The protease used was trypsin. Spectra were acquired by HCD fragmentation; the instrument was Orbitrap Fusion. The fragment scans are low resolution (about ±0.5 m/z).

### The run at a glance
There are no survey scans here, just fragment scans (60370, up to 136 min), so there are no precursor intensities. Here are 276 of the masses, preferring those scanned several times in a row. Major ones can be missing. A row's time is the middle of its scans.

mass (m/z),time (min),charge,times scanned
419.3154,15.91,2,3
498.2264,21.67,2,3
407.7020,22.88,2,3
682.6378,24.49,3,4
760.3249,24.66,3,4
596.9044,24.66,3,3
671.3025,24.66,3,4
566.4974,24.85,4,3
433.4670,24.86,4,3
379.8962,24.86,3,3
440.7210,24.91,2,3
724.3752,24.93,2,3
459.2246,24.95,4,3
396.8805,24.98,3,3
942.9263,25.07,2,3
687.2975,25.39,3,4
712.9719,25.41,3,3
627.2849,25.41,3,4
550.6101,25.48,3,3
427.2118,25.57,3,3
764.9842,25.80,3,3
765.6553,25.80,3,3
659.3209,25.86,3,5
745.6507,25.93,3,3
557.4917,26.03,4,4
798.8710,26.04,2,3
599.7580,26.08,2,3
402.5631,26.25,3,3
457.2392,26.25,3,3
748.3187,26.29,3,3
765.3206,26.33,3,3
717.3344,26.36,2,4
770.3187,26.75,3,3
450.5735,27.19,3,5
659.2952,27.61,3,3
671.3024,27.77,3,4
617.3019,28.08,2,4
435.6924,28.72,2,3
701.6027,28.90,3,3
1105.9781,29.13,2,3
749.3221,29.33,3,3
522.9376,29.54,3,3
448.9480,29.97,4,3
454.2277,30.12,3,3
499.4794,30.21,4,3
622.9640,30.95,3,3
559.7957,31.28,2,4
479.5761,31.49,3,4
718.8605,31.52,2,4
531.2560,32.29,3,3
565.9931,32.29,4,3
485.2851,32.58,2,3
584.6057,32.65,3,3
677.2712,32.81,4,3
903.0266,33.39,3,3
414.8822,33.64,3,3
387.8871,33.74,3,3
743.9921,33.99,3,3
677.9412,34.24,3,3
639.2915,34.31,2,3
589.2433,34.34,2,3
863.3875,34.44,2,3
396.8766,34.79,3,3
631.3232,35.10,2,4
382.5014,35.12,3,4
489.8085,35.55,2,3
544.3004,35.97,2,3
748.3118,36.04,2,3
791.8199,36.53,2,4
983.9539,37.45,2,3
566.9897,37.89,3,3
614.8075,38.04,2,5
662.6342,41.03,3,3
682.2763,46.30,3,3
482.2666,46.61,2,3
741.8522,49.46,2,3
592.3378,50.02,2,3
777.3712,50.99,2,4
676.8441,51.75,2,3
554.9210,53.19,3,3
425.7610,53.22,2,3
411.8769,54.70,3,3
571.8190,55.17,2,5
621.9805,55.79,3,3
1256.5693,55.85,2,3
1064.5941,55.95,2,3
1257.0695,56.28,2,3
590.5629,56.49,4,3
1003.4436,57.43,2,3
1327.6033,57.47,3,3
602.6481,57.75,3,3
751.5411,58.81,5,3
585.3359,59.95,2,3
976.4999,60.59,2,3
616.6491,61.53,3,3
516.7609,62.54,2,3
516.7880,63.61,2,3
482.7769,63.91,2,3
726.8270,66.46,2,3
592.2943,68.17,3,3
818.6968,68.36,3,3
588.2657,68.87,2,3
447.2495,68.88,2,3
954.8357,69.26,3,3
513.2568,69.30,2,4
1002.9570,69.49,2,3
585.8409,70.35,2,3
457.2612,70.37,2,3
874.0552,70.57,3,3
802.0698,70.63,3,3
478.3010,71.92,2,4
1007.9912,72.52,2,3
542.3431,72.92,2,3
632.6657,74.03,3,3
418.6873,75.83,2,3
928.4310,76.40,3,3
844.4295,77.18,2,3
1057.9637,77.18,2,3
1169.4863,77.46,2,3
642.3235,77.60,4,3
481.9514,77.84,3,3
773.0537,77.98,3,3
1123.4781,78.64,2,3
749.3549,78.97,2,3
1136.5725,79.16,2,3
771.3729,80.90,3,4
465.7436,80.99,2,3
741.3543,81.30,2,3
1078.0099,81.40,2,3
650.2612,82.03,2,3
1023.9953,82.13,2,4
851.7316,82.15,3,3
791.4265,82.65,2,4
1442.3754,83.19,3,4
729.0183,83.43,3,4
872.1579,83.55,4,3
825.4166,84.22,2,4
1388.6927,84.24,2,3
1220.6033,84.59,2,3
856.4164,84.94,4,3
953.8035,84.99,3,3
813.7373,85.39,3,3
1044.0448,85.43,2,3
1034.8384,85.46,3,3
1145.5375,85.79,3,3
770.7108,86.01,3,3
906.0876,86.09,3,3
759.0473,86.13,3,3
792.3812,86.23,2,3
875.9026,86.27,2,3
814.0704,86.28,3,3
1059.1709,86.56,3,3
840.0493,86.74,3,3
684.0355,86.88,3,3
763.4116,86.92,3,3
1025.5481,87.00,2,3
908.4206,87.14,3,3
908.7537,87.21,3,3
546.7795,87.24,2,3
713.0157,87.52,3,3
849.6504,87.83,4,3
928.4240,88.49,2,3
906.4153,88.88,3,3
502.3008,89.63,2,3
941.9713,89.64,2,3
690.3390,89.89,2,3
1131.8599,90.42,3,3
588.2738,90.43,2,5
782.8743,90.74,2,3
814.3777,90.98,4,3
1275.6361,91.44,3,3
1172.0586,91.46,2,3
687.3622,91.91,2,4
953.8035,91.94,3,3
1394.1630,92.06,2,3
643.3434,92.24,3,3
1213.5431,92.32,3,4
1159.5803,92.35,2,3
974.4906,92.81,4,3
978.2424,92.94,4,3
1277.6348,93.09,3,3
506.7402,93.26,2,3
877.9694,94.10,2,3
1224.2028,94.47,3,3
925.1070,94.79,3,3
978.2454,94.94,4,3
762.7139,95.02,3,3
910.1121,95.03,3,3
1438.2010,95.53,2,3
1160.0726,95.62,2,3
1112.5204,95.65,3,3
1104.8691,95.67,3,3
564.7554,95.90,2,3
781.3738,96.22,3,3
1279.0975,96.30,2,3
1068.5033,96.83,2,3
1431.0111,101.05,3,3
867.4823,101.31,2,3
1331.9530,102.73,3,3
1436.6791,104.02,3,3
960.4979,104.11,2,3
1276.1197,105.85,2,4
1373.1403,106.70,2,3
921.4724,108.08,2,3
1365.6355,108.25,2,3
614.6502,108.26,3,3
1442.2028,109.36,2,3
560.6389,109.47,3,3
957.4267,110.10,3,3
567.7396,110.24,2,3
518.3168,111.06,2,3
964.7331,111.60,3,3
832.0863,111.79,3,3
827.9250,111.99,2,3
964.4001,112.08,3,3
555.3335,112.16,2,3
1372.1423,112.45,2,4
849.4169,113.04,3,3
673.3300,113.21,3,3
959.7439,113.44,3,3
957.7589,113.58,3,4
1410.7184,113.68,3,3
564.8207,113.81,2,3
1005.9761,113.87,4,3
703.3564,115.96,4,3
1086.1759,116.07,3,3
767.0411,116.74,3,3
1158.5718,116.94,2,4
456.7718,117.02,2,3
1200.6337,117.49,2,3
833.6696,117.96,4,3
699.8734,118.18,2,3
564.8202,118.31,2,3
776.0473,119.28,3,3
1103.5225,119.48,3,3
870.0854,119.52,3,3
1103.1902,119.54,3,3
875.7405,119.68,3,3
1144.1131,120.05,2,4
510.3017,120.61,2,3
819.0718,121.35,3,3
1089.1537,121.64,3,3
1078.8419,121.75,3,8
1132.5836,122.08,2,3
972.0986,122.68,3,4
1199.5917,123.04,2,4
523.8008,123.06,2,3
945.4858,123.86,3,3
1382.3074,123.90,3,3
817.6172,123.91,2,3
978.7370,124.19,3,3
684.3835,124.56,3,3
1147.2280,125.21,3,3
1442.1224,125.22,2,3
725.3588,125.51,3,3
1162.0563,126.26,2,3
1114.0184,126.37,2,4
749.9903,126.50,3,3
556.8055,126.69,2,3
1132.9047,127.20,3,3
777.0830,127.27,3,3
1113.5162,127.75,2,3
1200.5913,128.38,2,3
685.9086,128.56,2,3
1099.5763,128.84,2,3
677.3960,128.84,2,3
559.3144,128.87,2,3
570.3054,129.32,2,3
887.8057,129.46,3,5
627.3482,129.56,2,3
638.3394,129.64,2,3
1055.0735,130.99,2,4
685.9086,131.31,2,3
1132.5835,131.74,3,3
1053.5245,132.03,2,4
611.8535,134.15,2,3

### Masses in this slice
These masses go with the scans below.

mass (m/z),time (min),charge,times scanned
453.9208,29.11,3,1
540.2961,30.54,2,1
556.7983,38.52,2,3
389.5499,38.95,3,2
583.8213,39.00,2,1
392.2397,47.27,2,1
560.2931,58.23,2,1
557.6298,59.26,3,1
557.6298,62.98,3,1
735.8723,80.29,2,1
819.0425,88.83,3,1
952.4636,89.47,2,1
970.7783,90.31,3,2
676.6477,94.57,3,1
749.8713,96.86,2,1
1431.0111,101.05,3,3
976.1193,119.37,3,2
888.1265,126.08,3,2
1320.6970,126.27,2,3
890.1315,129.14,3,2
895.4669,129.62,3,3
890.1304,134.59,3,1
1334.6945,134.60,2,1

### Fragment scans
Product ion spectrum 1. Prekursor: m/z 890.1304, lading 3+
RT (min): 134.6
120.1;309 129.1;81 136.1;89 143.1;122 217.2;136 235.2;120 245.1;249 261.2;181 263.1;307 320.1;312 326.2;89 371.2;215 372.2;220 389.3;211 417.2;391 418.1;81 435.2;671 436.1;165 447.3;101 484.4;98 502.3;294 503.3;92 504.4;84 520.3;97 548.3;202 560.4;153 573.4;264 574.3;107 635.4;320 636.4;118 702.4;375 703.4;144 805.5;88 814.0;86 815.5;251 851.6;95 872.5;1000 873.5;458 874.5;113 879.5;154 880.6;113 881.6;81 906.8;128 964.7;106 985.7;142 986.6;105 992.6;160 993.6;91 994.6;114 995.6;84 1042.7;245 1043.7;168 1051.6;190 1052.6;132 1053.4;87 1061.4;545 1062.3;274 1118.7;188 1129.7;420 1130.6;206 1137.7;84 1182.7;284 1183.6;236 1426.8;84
Top candidate: (fo)-SFGDIPLVHGMPFISGIGIEALQNK, 50%; S(fo)FGDIPLVHGMPFISGIGIEALQNK, 35%
Too few site-determining ions to place the modification firmly.
Assignments (top candidate): 261.2 [y2 +NK], 389.3 [y3 +Q], 502.3 [y4 +L], 573.4 [y5 +A], 702.4 [y6 +E], 815.5 [y7 +I], 872.5 [y8 +G], 985.7 [y9 +I], 1042.7 [y10 +G], 1129.7 [y11 +S], 906.8 [y17(2+)], 1061.4 [y20(2+) +PLV], 263.1 [b2 +(fo)-SF], 320.1 [b3 +G], 435.2 [b4 +D], 548.3 [b5 +I], 994.6 [b9], 1051.6 [b10 +G], 1182.7 [b11 +M], 1426.8 [b13 +PF], 814.0 [b15(2+) +IS], 129.1 [y1-18], 371.2 [y3-18], 372.2 [y3-17], 484.4 [y4-18], 245.1 [b2-18], 417.2 [b4-18], 235.2 [a2], 520.3 [a5], 120.1 [immonium F], 418.1 [b4-18+i], 436.1 [b4+i], 503.3 [y4+i], 574.3 [y5+i], 703.4 [y6+i], 873.5 [y8+i], 986.6 [y9+i], 995.6 [b9+i], 1043.7 [y10+i], 1052.6 [b10+i], 1130.6 [y11+i], 1183.6 [b11+i]

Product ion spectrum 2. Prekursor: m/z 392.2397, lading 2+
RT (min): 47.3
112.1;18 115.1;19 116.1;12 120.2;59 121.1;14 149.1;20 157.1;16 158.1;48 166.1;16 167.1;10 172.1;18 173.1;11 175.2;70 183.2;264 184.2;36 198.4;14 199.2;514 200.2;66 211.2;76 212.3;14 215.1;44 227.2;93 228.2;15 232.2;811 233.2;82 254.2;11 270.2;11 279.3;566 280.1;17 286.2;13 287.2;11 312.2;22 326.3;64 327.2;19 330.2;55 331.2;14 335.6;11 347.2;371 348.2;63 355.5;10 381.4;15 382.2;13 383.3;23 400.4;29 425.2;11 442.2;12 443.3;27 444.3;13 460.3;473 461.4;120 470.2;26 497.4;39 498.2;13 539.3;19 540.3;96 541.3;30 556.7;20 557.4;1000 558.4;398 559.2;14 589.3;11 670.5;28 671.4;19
Top candidate: ILPLDGR, 99%
Assignments: 175.2 [y1 +R], 232.2 [y2 +G], 347.2 [y3 +D], 460.3 [y4 +L], 557.4 [y5 +P], 279.3 [y5(2+)], 670.5 [y6 +L], 227.2 [b2 +IL], 158.1 [y1-17], 215.1 [y2-17], 330.2 [y3-17], 443.3 [y4-17], 540.3 [y5-17], 199.2 [a2], 383.3 [prec-18(2+)], 461.4 [y4+i], 541.3 [y5-17+i], 558.4 [y5+i]

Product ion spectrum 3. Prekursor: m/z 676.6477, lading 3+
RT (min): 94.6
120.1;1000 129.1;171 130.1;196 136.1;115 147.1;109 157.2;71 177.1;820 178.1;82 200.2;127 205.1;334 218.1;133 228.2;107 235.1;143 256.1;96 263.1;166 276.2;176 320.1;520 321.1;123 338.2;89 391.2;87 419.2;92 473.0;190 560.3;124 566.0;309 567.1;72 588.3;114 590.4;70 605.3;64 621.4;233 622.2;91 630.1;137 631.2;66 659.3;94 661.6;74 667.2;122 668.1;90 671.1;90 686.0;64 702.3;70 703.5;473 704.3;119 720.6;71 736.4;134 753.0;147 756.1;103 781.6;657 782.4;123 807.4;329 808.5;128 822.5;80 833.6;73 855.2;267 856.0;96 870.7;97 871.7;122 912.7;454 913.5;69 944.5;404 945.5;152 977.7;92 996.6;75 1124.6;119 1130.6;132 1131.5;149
Top candidate: GFDFGVFQWHADGSSTAAK, 99%
Assignments: 147.1 [y1 +K], 218.1 [y2 +A], 621.4 [y7], 736.4 [y8 +D], 807.4 [y9 +A], 944.5 [y10 +H], 473.0 [y10(2+)], 1130.6 [y11 +W], 566.0 [y11(2+)], 630.1 [y12(2+) +Q], 703.5 [y13(2+) +F], 753.0 [y14(2+) +V], 781.6 [y15(2+) +G], 855.2 [y16(2+) +F], 912.7 [y17(2+) +D], 205.1 [b2 +GF], 320.1 [b3 +D], 870.7 [b16(2+)], 129.1 [y1-18], 130.1 [y1-17], 200.2 [y2-18], 605.3 [b6-18], 177.1 [a2], 120.1 [immonium F], 622.2 [y7+i], 808.5 [y9+i], 945.5 [y10+i]

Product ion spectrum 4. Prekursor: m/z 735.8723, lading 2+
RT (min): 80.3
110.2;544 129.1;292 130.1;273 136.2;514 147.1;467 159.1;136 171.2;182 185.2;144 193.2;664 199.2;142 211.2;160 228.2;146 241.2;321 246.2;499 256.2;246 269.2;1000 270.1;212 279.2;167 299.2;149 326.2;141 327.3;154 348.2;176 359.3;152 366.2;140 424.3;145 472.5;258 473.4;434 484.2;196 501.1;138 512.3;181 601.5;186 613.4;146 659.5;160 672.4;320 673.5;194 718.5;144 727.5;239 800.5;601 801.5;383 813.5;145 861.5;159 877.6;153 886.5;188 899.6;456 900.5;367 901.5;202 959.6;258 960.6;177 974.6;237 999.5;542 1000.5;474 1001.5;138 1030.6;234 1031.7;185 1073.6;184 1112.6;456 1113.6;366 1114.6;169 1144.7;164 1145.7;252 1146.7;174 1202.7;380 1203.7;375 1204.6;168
Top candidate: HMGWTEAADLIVK, 99%
Assignments: 147.1 [y1 +K], 246.2 [y2 +V], 359.3 [y3 +I], 472.5 [y4 +L], 959.6 [y9], 1145.7 [y10 +W], 1202.7 [y11 +G], 269.2 [b2 +HM], 326.2 [b3 +G], 512.3 [b4 +W], 813.5 [b7 +TEA], 999.5 [b9 +AD], 1112.6 [b10 +L], 129.1 [y1-18], 228.2 [y2-18], 241.2 [a2], 484.2 [a4], 613.4 [b5 or b11(2+)], 159.1 [immonium W], 960.6 [y9+i], 1113.6 [b10+i], 1146.7 [y10+i]

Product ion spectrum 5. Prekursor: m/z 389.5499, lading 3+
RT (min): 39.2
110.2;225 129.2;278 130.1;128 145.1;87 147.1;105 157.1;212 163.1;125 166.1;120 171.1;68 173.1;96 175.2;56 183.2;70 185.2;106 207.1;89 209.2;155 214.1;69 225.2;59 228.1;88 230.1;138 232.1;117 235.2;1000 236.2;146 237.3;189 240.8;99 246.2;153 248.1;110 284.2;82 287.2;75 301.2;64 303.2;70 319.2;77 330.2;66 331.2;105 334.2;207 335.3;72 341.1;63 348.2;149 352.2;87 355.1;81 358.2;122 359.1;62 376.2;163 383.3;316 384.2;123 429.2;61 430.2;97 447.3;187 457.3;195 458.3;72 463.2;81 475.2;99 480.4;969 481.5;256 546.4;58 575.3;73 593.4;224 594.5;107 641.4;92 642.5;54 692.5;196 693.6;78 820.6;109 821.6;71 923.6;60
Top candidate: VGSCGAVLPHVK, 90%
Assignments: 147.1 [y1 +K], 246.2 [y2 +V], 383.3 [y3 +H], 480.4 [y4 +P], 240.8 [y4(2+)], 593.4 [y5 +L], 692.5 [y6 +V], 820.6 [y8 +GA], 923.6 [y9 +C], 157.1 [b2 +VG], 475.2 [b6], 575.3 [y5-18], 319.2 [a4], 376.2 [a5], 129.2 [a2 or y1-18], 110.2 [immonium H], 481.5 [y4+i], 594.5 [y5+i], 693.6 [y6+i], 821.6 [y8+i]

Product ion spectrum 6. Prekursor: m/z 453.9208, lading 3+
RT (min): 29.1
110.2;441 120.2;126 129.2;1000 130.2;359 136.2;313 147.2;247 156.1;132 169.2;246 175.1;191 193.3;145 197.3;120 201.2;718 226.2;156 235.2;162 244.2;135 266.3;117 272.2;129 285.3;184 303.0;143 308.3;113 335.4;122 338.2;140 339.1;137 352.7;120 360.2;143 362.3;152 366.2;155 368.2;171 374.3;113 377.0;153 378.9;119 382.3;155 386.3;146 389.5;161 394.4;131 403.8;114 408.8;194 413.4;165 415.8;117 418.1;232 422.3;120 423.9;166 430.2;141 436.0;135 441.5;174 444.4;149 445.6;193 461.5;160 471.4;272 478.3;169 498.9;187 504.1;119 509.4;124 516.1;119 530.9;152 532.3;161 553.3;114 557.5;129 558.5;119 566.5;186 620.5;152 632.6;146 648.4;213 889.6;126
Top candidate: DINKLDESGKLK, 75%; TVAGGGLETISNLK, 10%
The fragments do not clearly separate these candidates.
Assignments (top candidate): 147.2 [y1 +K], 532.3 [y5], 889.6 [y8 +LDE], 509.4 [y9(2+) +K], 471.4 [b4], 129.2 [y1-18], 201.2 [a2], 445.6 [y4 or y8(2+)], 566.5 [y10(2+) or b5-18]

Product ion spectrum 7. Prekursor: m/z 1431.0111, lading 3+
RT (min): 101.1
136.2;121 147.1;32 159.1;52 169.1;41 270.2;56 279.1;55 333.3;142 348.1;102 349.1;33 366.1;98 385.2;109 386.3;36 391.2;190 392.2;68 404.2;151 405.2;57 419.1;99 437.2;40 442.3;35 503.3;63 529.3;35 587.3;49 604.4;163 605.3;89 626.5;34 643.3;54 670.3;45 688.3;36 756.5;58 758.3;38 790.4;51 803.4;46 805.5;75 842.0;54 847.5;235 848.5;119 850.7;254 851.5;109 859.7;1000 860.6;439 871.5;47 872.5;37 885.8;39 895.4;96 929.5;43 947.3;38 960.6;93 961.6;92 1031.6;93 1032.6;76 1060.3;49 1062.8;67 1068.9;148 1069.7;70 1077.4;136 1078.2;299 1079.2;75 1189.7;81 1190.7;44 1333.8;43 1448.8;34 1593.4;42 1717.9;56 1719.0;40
Top candidate: VIDHYENPRNVGSFDNNDENVGSGMVGAPACGDVMKLQIK as its M+1 isotope, 45%
Assignments: 147.1 [y1 +K], 859.7 [y7], 1031.6 [y9 +GD], 1717.9 [y17], 1448.8 [y28(2+)], 871.5 [b7], 929.5 [b16(2+)], 437.2 [a4], 136.2 [immonium Y], 860.6 [y7+i], 1032.6 [y9+i], 1719.0 [y17+i]

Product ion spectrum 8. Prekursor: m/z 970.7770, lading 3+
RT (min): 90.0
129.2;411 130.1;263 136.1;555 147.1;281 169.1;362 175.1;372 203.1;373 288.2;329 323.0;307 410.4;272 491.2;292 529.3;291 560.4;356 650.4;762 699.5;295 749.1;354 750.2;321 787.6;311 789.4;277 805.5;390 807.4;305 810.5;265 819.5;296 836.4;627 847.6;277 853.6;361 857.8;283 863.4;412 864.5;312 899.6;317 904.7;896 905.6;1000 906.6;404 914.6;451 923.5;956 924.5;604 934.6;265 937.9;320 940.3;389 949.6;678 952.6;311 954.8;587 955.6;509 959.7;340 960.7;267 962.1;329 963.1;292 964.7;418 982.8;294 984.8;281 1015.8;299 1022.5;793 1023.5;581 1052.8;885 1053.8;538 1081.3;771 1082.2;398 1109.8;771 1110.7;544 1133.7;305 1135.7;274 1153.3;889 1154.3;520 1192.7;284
Top candidate: DSCQGDSGGPVVCSGKLQGIVSWGSGCAQK, 90%
Assignments: 147.1 [y1 +K], 650.4 [y7], 836.4 [y8 +W], 923.5 [y9 +S], 1022.5 [y10 +V], 1135.7 [y11 +I], 1192.7 [y12 +G], 853.6 [y17(2+)], 954.8 [y19(2+) +VC], 1052.8 [y21(2+) +PV], 1081.3 [y22(2+) +G], 1109.8 [y23(2+) +G], 1153.3 [y24(2+) +S], 203.1 [b2 +DS], 491.2 [b5 +CQG], 807.4 [b9], 129.2 [y1-18], 819.5 [y8-17], 789.4 [b9-18], 175.1 [a2], 924.5 [y9+i], 1023.5 [y10+i]

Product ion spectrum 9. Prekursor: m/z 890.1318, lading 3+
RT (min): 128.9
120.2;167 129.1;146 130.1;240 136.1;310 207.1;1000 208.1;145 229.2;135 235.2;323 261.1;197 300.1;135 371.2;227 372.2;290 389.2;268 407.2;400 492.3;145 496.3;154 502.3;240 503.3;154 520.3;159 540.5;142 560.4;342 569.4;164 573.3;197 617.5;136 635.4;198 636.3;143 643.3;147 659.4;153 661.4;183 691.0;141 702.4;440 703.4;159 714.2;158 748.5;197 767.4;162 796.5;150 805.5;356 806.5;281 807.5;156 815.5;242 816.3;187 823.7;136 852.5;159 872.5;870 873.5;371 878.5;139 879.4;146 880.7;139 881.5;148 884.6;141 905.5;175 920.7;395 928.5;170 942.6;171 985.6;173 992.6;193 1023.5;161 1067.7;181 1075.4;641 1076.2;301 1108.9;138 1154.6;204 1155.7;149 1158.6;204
Top candidate: SFGDIPLVHGMPFIS(fo)GIGIEALQNK, 80%
Assignments: 261.1 [y2 +NK], 389.2 [y3 +Q], 573.3 [y5 +AL], 702.4 [y6 +E], 815.5 [y7 +I], 872.5 [y8 +G], 985.6 [y9 +I], 823.7 [y15(2+)], 920.7 [y17(2+) +HG], 1075.4 [y20(2+) +PLV], 235.2 [b2 +SF], 407.2 [b4 +GD], 520.3 [b5 +I], 1023.5 [b10], 1154.6 [b11 +M], 129.1 [y1-18], 130.1 [y1-17], 371.2 [y3-18], 372.2 [y3-17], 691.0 [b13-18(2+)], 207.1 [a2], 492.3 [a5], 502.3 [y4 or b5-18], 617.5 [b12-18(2+) or b6], 120.2 [immonium F], 703.4 [y6+i], 873.5 [y8+i], 1155.7 [b11+i]

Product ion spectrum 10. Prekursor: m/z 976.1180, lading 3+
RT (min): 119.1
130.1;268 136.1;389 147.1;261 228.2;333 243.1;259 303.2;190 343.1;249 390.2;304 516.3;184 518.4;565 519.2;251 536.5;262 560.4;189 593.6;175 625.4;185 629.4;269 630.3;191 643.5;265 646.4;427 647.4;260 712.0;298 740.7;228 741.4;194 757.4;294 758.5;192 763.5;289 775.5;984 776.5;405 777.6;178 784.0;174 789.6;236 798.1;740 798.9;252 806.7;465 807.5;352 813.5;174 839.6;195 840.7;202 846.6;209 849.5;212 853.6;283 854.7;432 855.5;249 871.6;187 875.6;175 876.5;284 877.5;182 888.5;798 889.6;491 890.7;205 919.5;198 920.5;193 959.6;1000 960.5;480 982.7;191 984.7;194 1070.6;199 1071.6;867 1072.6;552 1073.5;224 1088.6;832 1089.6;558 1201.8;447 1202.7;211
Top candidate: LNDACCGTAHSSVYCSILEALEQGASGVK, 90%
Assignments: 147.1 [y1 +K], 303.2 [y3 +GV], 390.2 [y4 +S], 518.4 [y6 +GA], 646.4 [y7 +Q], 775.5 [y8 +E], 888.5 [y9 +L], 959.6 [y10 +A], 1088.6 [y11 +E], 1201.8 [y12 +L], 228.2 [b2 +LN], 343.1 [b3 +D], 712.0 [b14(2+)], 763.5 [b15(2+) +C], 806.7 [b16(2+) +S], 984.7 [b19(2+) +ILE], 130.1 [y1-17], 629.4 [y7-17], 1070.6 [y11-18], 1071.6 [y11-17], 136.1 [immonium Y], 519.2 [y6+i], 776.5 [y8+i], 889.6 [y9+i], 960.5 [y10+i], 1072.6 [y11-17+i], 1089.6 [y11+i], 1202.7 [y12+i]

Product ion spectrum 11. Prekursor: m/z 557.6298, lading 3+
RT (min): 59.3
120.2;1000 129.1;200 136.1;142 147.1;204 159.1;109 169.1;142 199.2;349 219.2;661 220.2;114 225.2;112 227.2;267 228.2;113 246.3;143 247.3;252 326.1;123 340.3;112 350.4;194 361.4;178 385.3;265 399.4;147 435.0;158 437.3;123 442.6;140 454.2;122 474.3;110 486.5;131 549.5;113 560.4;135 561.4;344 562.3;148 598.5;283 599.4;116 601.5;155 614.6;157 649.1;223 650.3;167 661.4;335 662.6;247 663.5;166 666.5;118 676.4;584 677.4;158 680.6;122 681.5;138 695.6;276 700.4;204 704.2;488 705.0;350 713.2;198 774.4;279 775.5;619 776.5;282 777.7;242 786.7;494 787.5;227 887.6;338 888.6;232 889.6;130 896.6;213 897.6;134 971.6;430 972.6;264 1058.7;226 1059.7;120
Top candidate: VFQTHSPVVDSIS(fo)VK, 90%
Assignments: 147.1 [y1 +K], 246.3 [y2 +V], 361.4 [y3 +S(fo)], 474.3 [y4 +I], 561.4 [y5 +S], 676.4 [y6 +D], 775.5 [y7 +V], 971.6 [y9 +PV], 486.5 [y9(2+)], 1058.7 [y10 +S], 598.5 [y11(2+) +H], 649.1 [y12(2+) +T], 786.7 [y14(2+) +FQ], 247.3 [b2 +VF], 700.4 [b6], 896.6 [b8 +PV], 219.2 [a2], 399.4 [b7(2+) or y11(3+)], 120.2 [immonium F], 562.3 [y5+i], 677.4 [y6+i], 776.5 [y7+i], 897.6 [b8+i], 972.6 [y9+i], 1059.7 [y10+i]

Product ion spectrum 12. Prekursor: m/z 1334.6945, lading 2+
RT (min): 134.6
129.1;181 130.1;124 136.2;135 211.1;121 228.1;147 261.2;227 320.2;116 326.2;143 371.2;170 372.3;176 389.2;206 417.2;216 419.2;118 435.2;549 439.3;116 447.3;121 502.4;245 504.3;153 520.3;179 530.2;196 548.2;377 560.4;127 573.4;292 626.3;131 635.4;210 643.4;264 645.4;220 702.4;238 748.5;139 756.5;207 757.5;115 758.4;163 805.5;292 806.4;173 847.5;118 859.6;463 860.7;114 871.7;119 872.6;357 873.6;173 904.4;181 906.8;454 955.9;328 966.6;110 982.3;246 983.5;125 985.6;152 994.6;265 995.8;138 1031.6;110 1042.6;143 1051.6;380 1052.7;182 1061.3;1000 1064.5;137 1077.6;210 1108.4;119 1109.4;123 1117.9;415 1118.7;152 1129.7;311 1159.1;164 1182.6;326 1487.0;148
Top candidate: (fo)-SFGDIPLVHGMPFISGIGIEALQNK, 75%; S(fo)FGDIPLVHGMPFISGIGIEALQNK, 10%
Too few site-determining ions to place the modification firmly.
Assignments (top candidate): 261.2 [y2 +NK], 389.2 [y3 +Q], 502.4 [y4 +L], 573.4 [y5 +A], 702.4 [y6 +E], 872.6 [y8 +GI], 985.6 [y9 +I], 1042.6 [y10 +G], 1129.7 [y11 +S], 1487.0 [y14 +PFI], 906.8 [y17(2+) +HGM], 955.9 [y18(2+) +V], 1061.3 [y20(2+) +PL], 1117.9 [y21(2+) +I], 320.2 [b3 +(fo)-SFG], 435.2 [b4 +D], 548.2 [b5 +I], 645.4 [b6 +P], 758.4 [b7 +L], 994.6 [b9 +VH], 1051.6 [b10 +G], 1182.6 [b11 +M], 129.1 [y1-18], 371.2 [y3-18], 372.3 [y3-17], 417.2 [b4-18], 530.2 [b5-18], 520.3 [a5], 966.6 [a9], 873.6 [y8+i], 995.8 [b9+i], 1052.7 [b10+i]

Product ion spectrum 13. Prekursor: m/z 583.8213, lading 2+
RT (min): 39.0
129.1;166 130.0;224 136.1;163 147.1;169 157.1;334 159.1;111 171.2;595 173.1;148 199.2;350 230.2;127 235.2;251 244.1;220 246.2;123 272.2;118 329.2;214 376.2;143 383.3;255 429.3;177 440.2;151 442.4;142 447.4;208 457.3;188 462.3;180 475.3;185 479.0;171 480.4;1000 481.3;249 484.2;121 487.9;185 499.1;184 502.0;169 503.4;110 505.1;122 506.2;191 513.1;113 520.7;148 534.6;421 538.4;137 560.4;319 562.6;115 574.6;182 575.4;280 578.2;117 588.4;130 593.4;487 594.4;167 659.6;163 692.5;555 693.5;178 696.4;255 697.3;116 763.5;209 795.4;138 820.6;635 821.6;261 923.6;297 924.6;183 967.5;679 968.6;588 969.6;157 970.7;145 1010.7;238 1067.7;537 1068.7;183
The same neutral mass as scan 5, at another charge and at about the same time. Shared peaks include that scan's y1, y2, y3, y4, y5, y6, y8 and y9.
Top candidate: VGSCGAVLPHVK, 90%
Assignments: 147.1 [y1 +K], 246.2 [y2 +V], 383.3 [y3 +H], 480.4 [y4 +P], 593.4 [y5 +L], 692.5 [y6 +V], 763.5 [y7 +A], 820.6 [y8 +G], 923.6 [y9 +C], 1010.7 [y10 +S], 1067.7 [y11 +G], 534.6 [y11(2+)], 157.1 [b2 +VG], 244.1 [b3 +S], 475.3 [b6 +CGA], 329.2 [b4-18], 457.3 [b6-18], 376.2 [a5], 129.1 [a2 or y1-18], 481.3 [y4+i], 594.4 [y5+i], 693.5 [y6+i], 821.6 [y8+i], 924.6 [y9+i], 1068.7 [y11+i]

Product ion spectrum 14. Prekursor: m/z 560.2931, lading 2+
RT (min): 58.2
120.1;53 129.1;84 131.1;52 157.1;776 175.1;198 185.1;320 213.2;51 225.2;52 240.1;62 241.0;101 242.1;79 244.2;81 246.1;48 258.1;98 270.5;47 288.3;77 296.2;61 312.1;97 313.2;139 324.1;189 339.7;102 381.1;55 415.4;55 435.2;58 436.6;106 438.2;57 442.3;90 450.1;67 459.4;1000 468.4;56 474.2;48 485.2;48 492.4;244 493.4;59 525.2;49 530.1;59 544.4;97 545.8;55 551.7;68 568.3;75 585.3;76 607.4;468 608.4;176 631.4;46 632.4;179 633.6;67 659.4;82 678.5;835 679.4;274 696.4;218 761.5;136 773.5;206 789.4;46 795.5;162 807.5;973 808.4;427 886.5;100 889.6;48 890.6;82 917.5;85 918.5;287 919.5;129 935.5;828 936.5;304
Top candidate: ALQEAS(fo)GFIR, 90%
Assignments: 175.1 [y1 +R], 288.3 [y2 +I], 492.4 [y4 +GF], 607.4 [y5 +S(fo)], 678.5 [y6 +A], 339.7 [y6(2+)], 807.5 [y7 +E], 935.5 [y8 +Q], 468.4 [y8(2+)], 185.1 [b2 +AL], 313.2 [b3 +Q], 442.3 [b4 +E], 789.4 [y7-18], 918.5 [y8-17], 459.4 [y8-18(2+)], 296.2 [b3-17], 157.1 [a2 or y1-18], 917.5 [y8-18 or a9], 120.1 [immonium F], 493.4 [y4+i], 608.4 [y5+i], 679.4 [y6+i], 808.4 [y7+i], 919.5 [y8-17+i], 936.5 [y8+i]

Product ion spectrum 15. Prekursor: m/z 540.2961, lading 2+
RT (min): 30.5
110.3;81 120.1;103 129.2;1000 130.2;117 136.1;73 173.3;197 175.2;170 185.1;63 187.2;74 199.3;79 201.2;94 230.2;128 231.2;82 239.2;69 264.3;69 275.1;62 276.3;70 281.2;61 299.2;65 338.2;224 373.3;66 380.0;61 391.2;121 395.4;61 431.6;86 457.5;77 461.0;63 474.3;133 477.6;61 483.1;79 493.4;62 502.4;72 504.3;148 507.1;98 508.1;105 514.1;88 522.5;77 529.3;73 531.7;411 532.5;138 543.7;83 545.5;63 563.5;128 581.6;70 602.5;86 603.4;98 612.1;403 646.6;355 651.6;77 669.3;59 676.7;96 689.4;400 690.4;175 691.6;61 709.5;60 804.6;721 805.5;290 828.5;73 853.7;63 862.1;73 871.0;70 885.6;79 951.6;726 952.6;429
Top candidate: KFDSGASIVR, 99%
Assignments: 175.2 [y1 +R], 474.3 [y4 +SIV], 602.5 [y6 +GA], 689.4 [y7 +S], 804.6 [y8 +D], 951.6 [y9 +F], 276.3 [b2 +KF], 391.2 [b3 +D], 373.3 [b3-18], 531.7 [prec-18(2+)], 120.1 [immonium F], 690.4 [y7+i], 805.5 [y8+i], 952.6 [y9+i]

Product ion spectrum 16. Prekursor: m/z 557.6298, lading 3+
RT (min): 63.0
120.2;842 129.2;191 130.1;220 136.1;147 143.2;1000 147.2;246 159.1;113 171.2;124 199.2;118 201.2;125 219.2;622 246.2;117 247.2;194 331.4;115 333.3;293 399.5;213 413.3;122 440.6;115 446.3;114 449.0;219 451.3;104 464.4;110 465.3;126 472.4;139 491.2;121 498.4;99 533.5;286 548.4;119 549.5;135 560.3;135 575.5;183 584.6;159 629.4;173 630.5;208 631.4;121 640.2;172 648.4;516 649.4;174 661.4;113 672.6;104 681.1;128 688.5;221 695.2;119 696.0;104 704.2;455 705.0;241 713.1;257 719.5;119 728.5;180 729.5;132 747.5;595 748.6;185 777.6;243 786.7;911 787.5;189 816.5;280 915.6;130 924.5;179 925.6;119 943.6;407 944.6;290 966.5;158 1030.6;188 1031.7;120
Same precursor as scan 11, but 4 min later. A modification may sit on another residue here, which would move the fragments between the two sites. Shared peaks include scan 11's b2, y1, y2 and y14(2+).
Top candidate: VFQT(fo)HSPVVDSISVK, 70%; VFQTHS(fo)PVVDSISVK, 10%
Too few site-determining ions to place the modification firmly.
Assignments (top candidate): 147.2 [y1 +K], 246.2 [y2 +V], 333.3 [y3 +S], 446.3 [y4 +I], 533.5 [y5 +S], 648.4 [y6 +D], 747.5 [y7 +V], 943.6 [y9 +PV], 472.4 [y9(2+)], 1030.6 [y10 +S], 584.6 [y11(2+) +H], 713.1 [y13(2+) +QT(fo)], 786.7 [y14(2+) +F], 247.2 [b2 +VF], 728.5 [b6], 413.3 [b7(2+) +P], 924.5 [b8 +V], 129.2 [y1-18], 130.1 [y1-17], 219.2 [a2], 120.2 [immonium F], 649.4 [y6+i], 748.6 [y7+i], 925.6 [b8+i], 944.6 [y9+i], 1031.7 [y10+i]

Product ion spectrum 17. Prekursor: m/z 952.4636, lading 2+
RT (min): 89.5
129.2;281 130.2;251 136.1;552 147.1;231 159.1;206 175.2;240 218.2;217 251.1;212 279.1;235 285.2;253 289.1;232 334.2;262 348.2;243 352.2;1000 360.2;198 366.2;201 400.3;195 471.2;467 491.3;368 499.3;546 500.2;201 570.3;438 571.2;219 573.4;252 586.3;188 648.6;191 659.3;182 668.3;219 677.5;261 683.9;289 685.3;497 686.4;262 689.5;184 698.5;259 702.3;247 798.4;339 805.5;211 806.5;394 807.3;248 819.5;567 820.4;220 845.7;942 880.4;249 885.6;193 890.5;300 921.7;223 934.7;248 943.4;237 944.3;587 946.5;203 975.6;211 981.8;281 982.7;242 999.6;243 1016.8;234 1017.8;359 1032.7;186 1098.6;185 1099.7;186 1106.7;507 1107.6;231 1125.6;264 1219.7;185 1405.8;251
Top candidate: VDHFADLSNVESVMAAAK, 99%
Assignments: 147.1 [y1 +K], 218.2 [y2 +A], 289.1 [y3 +A], 360.2 [y4 +A], 491.3 [y5 +M], 677.5 [y7 +SV], 806.5 [y8 +E], 1106.7 [y11 +SNV], 1219.7 [y12 +L], 1405.8 [y14 +AD], 845.7 [y16(2+) +HF], 352.2 [b3 +VDH], 499.3 [b4 +F], 570.3 [b5 +A], 685.3 [b6 +D], 798.4 [b7 +L], 885.6 [b8 +S], 999.6 [b9 +N], 1098.6 [b10 +V], 129.2 [y1-18], 573.4 [y6-17], 334.2 [b3-18], 668.3 [b6-17 or y13(2+)], 943.4 [prec-18(2+)], 500.2 [b4+i], 571.2 [b5+i], 686.4 [b6+i], 807.3 [y8+i], 1107.6 [y11+i]

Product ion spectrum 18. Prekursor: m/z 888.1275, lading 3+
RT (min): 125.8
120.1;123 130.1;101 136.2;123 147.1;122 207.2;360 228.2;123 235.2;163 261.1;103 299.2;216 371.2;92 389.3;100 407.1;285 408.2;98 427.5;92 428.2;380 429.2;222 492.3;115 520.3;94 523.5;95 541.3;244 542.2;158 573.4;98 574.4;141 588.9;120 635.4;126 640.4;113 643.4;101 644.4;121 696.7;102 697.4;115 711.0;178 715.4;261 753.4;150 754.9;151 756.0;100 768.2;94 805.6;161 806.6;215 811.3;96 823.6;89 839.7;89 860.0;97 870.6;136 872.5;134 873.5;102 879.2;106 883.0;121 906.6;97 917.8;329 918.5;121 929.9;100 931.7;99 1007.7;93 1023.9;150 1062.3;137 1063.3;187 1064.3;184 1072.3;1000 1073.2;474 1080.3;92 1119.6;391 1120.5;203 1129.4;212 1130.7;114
Top candidate: not identified

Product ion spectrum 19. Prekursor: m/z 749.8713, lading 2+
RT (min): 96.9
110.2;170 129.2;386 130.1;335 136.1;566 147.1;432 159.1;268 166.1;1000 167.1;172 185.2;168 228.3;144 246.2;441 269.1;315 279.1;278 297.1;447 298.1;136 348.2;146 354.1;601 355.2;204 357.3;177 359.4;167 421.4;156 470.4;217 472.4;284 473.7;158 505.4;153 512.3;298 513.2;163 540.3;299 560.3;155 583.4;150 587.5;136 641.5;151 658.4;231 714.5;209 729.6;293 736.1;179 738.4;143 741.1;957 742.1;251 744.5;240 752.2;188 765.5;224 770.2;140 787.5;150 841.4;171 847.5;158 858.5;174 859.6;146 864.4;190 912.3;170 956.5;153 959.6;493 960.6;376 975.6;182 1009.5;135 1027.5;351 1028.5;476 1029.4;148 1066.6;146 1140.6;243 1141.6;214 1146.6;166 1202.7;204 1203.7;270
Relative to scan 4, the neutral mass is about 28.00 Da heavier. The peaks in common include scan 4's y1, y2, y3, y4, y9 and y11. Moved by the same mass: that scan's b2 to 297.1, b3 to 354.1, b4 to 540.3, b7 to 841.4, b9 to 1027.5.
Top candidate: (fo)-HMGWTEAADLIVK, 90%
Assignments: 147.1 [y1 +K], 246.2 [y2 +V], 359.4 [y3 +I], 472.4 [y4 +L], 587.5 [y5 +D], 658.4 [y6 +A], 729.6 [y7 +A], 858.5 [y8 +E], 959.6 [y9 +T], 1202.7 [y11 +GW], 166.1 [b1 +(fo)-H], 297.1 [b2 +M], 354.1 [b3 +G], 540.3 [b4 +W], 770.2 [b6 +TE], 841.4 [b7 +A], 912.3 [b8 +A], 1027.5 [b9 +D], 1140.6 [b10 +L], 129.2 [y1-18], 279.1 [b2-18], 1009.5 [b9-18], 269.1 [a2], 512.3 [a4], 741.1 [prec-18(2+)], 110.2 [immonium H], 159.1 [immonium W], 355.2 [b3+i], 960.6 [y9+i], 1141.6 [b10+i]

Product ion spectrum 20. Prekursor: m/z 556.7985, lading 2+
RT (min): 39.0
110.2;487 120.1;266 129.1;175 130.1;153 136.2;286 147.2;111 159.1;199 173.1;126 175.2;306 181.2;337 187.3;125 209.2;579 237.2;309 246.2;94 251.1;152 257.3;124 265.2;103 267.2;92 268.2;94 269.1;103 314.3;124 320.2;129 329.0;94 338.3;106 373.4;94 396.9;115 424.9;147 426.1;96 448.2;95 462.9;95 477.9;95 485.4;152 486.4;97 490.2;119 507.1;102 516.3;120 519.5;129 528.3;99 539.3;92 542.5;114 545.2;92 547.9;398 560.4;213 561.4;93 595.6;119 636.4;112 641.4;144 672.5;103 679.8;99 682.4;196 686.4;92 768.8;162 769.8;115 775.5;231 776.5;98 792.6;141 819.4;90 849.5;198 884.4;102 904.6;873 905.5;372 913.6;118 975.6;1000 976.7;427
Top candidate: HAECSVLVVR, 90%
Assignments: 175.2 [y1 +R], 373.4 [y3 +VV], 486.4 [y4 +L], 672.5 [y6 +SV], 775.5 [y7 +C], 904.6 [y8 +E], 975.6 [y9 +A], 209.2 [b2 +HA], 338.3 [b3 +E], 528.3 [b5 +CS], 320.2 [b3-18], 181.2 [a2], 547.9 [prec-18(2+)], 776.5 [y7+i], 905.5 [y8+i], 976.7 [y9+i]

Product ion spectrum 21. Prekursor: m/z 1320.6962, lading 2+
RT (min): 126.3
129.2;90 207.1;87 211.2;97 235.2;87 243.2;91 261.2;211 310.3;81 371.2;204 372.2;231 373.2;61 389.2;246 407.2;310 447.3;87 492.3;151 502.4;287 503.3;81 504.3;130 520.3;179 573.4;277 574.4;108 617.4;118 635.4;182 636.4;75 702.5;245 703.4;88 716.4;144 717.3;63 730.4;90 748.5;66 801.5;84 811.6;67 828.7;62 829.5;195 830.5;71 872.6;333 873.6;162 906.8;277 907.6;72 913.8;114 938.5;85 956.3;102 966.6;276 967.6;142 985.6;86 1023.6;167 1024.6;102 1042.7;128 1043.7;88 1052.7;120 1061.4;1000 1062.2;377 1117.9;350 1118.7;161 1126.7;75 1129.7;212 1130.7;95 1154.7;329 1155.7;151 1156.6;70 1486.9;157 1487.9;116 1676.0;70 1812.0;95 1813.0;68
Top candidate: SFGDIPLVHGMPFISGIGIEALQNK, 99%
Assignments: 261.2 [y2 +NK], 502.4 [y4 +LQ], 573.4 [y5 +A], 702.5 [y6 +E], 872.6 [y8 +GI], 985.6 [y9 +I], 1042.7 [y10 +G], 1129.7 [y11 +S], 1486.9 [y14 +PFI], 1812.0 [y17 +HGM], 906.8 [y17(2+)], 956.3 [y18(2+) +V], 1061.4 [y20(2+) +PL], 1117.9 [y21(2+) +I], 235.2 [b2 +SF], 407.2 [b4 +GD], 520.3 [b5 +I], 617.4 [b6 +P], 730.4 [b7 +L], 829.5 [b8 +V], 966.6 [b9 +H], 1023.6 [b10 +G], 1154.7 [b11 +M], 828.7 [b16(2+)], 913.8 [b18(2+) +IG], 129.2 [y1-18], 243.2 [y2-18], 371.2 [y3-18], 372.2 [y3-17], 811.6 [b8-18], 207.1 [a2], 492.3 [a5], 801.5 [a8], 938.5 [a9], 389.2 [y3 or b4-18], 373.2 [y3-17+i], 503.3 [y4+i], 574.4 [y5+i], 703.4 [y6+i], 830.5 [b8+i], 873.6 [y8+i], 1024.6 [b10+i], 1043.7 [y10+i], 1130.7 [y11+i], 1155.7 [b11+i], 1487.9 [y14+i], 1813.0 [y17+i]

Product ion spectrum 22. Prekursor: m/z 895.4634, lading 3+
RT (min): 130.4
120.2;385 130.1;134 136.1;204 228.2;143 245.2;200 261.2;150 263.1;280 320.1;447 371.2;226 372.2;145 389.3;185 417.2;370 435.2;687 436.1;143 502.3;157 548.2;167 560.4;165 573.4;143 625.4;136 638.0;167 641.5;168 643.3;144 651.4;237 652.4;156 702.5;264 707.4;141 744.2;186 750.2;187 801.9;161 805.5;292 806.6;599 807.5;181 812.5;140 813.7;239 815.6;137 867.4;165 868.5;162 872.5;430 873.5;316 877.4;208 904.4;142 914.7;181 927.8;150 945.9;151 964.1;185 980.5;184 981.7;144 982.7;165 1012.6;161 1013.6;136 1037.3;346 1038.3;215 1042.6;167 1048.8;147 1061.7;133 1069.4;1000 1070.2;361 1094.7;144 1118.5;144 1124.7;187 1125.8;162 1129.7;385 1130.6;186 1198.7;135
Against scan 21, this peptide measures about 43.99 Da heavier. Shared peaks include that scan's y2, y4, y5, y6, y8, y10 and y11. Moved by the same mass: scan 21's b11 to 1198.7.
Top candidate: (fo)-SFGDIPLVHGM(ox)PFISGIGIEALQNK, 75%; S(fo)FGDIPLVHGM(ox)PFISGIGIEALQNK, 10%
Too few site-determining ions to place the modification firmly.
Assignments (top candidate): 261.2 [y2 +NK], 389.3 [y3 +Q], 502.3 [y4 +L], 573.4 [y5 +A], 702.5 [y6 +E], 815.6 [y7 +I], 872.5 [y8 +G], 1042.6 [y10 +GI], 1129.7 [y11 +S], 744.2 [y14(2+) +PFI], 914.7 [y17(2+) +HGM(ox)], 964.1 [y18(2+) +V], 643.3 [y18(3+)], 1069.4 [y20(2+) +PL], 263.1 [b2 +(fo)-SF], 320.1 [b3 +G], 435.2 [b4 +D], 548.2 [b5 +I], 1198.7 [b11], 130.1 [y1-17], 371.2 [y3-18], 245.2 [b2-18], 417.2 [b4-18], 120.2 [immonium F], 436.1 [b4+i], 1130.6 [y11+i]

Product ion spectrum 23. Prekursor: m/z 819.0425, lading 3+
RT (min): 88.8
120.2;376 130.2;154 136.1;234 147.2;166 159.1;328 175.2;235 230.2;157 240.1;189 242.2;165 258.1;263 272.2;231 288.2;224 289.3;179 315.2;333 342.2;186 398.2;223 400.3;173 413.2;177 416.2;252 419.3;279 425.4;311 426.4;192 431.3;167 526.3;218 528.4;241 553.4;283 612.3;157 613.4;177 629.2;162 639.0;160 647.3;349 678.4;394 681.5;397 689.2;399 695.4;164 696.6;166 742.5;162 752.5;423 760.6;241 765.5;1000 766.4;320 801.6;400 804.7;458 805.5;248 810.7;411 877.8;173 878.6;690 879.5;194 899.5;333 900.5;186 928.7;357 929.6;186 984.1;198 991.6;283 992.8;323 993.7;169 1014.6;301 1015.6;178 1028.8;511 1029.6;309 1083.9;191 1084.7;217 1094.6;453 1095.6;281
Top candidate: TGLQAETFSEDDFDFAQQHLR, 99%
Assignments: 175.2 [y1 +R], 288.2 [y2 +L], 425.4 [y3 +H], 553.4 [y4 +Q], 681.5 [y5 +Q], 752.5 [y6 +A], 899.5 [y7 +F], 1014.6 [y8 +D], 696.6 [y11(2+) +DDF], 804.7 [y13(2+) +SE], 928.7 [y15(2+) +TF], 992.8 [y16(2+) +E], 1028.8 [y17(2+) +A], 159.1 [b2 +TG], 272.2 [b3 +L], 400.3 [b4 +Q], 1084.7 [b19(2+)], 984.1 [y16-18(2+)], 639.0 [y10(2+) or b12-18(2+)], 120.2 [immonium F], 900.5 [y7+i], 1015.6 [y8+i]

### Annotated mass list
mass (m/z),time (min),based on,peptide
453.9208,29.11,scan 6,DINKLDESGKLK (uncertain)
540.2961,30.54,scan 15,KFDSGASIVR
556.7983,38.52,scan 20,HAECSVLVVR
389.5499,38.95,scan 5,VGSCGAVLPHVK
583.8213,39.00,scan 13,VGSCGAVLPHVK
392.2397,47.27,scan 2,ILPLDGR
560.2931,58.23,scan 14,ALQEAS(fo)GFIR
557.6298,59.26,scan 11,VFQTHSPVVDSIS(fo)VK
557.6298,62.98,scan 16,VFQT(fo)HSPVVDSISVK (site uncertain)
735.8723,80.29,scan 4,HMGWTEAADLIVK
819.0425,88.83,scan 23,TGLQAETFSEDDFDFAQQHLR
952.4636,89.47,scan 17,VDHFADLSNVESVMAAAK
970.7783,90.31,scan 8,DSCQGDSGGPVVCSGKLQGIVSWGSGCAQK
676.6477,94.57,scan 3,GFDFGVFQWHADGSSTAAK
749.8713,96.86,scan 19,(fo)-HMGWTEAADLIVK
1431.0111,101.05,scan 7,VIDHYENPRNVGSFDNNDENVGSGMVGAPACGDVMKLQIK as its M+1 isotope (only a guess)
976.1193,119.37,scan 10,LNDACCGTAHSSVYCSILEALEQGASGVK
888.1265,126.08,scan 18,unassigned
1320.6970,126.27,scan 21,SFGDIPLVHGMPFISGIGIEALQNK
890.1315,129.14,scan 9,SFGDIPLVHGMPFIS(fo)GIGIEALQNK (uncertain)
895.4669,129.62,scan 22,(fo)-SFGDIPLVHGM(ox)PFISGIGIEALQNK (site uncertain)
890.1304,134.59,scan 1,(fo)-SFGDIPLVHGMPFISGIGIEALQNK (site uncertain)
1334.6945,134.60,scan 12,(fo)-SFGDIPLVHGMPFISGIGIEALQNK (site uncertain)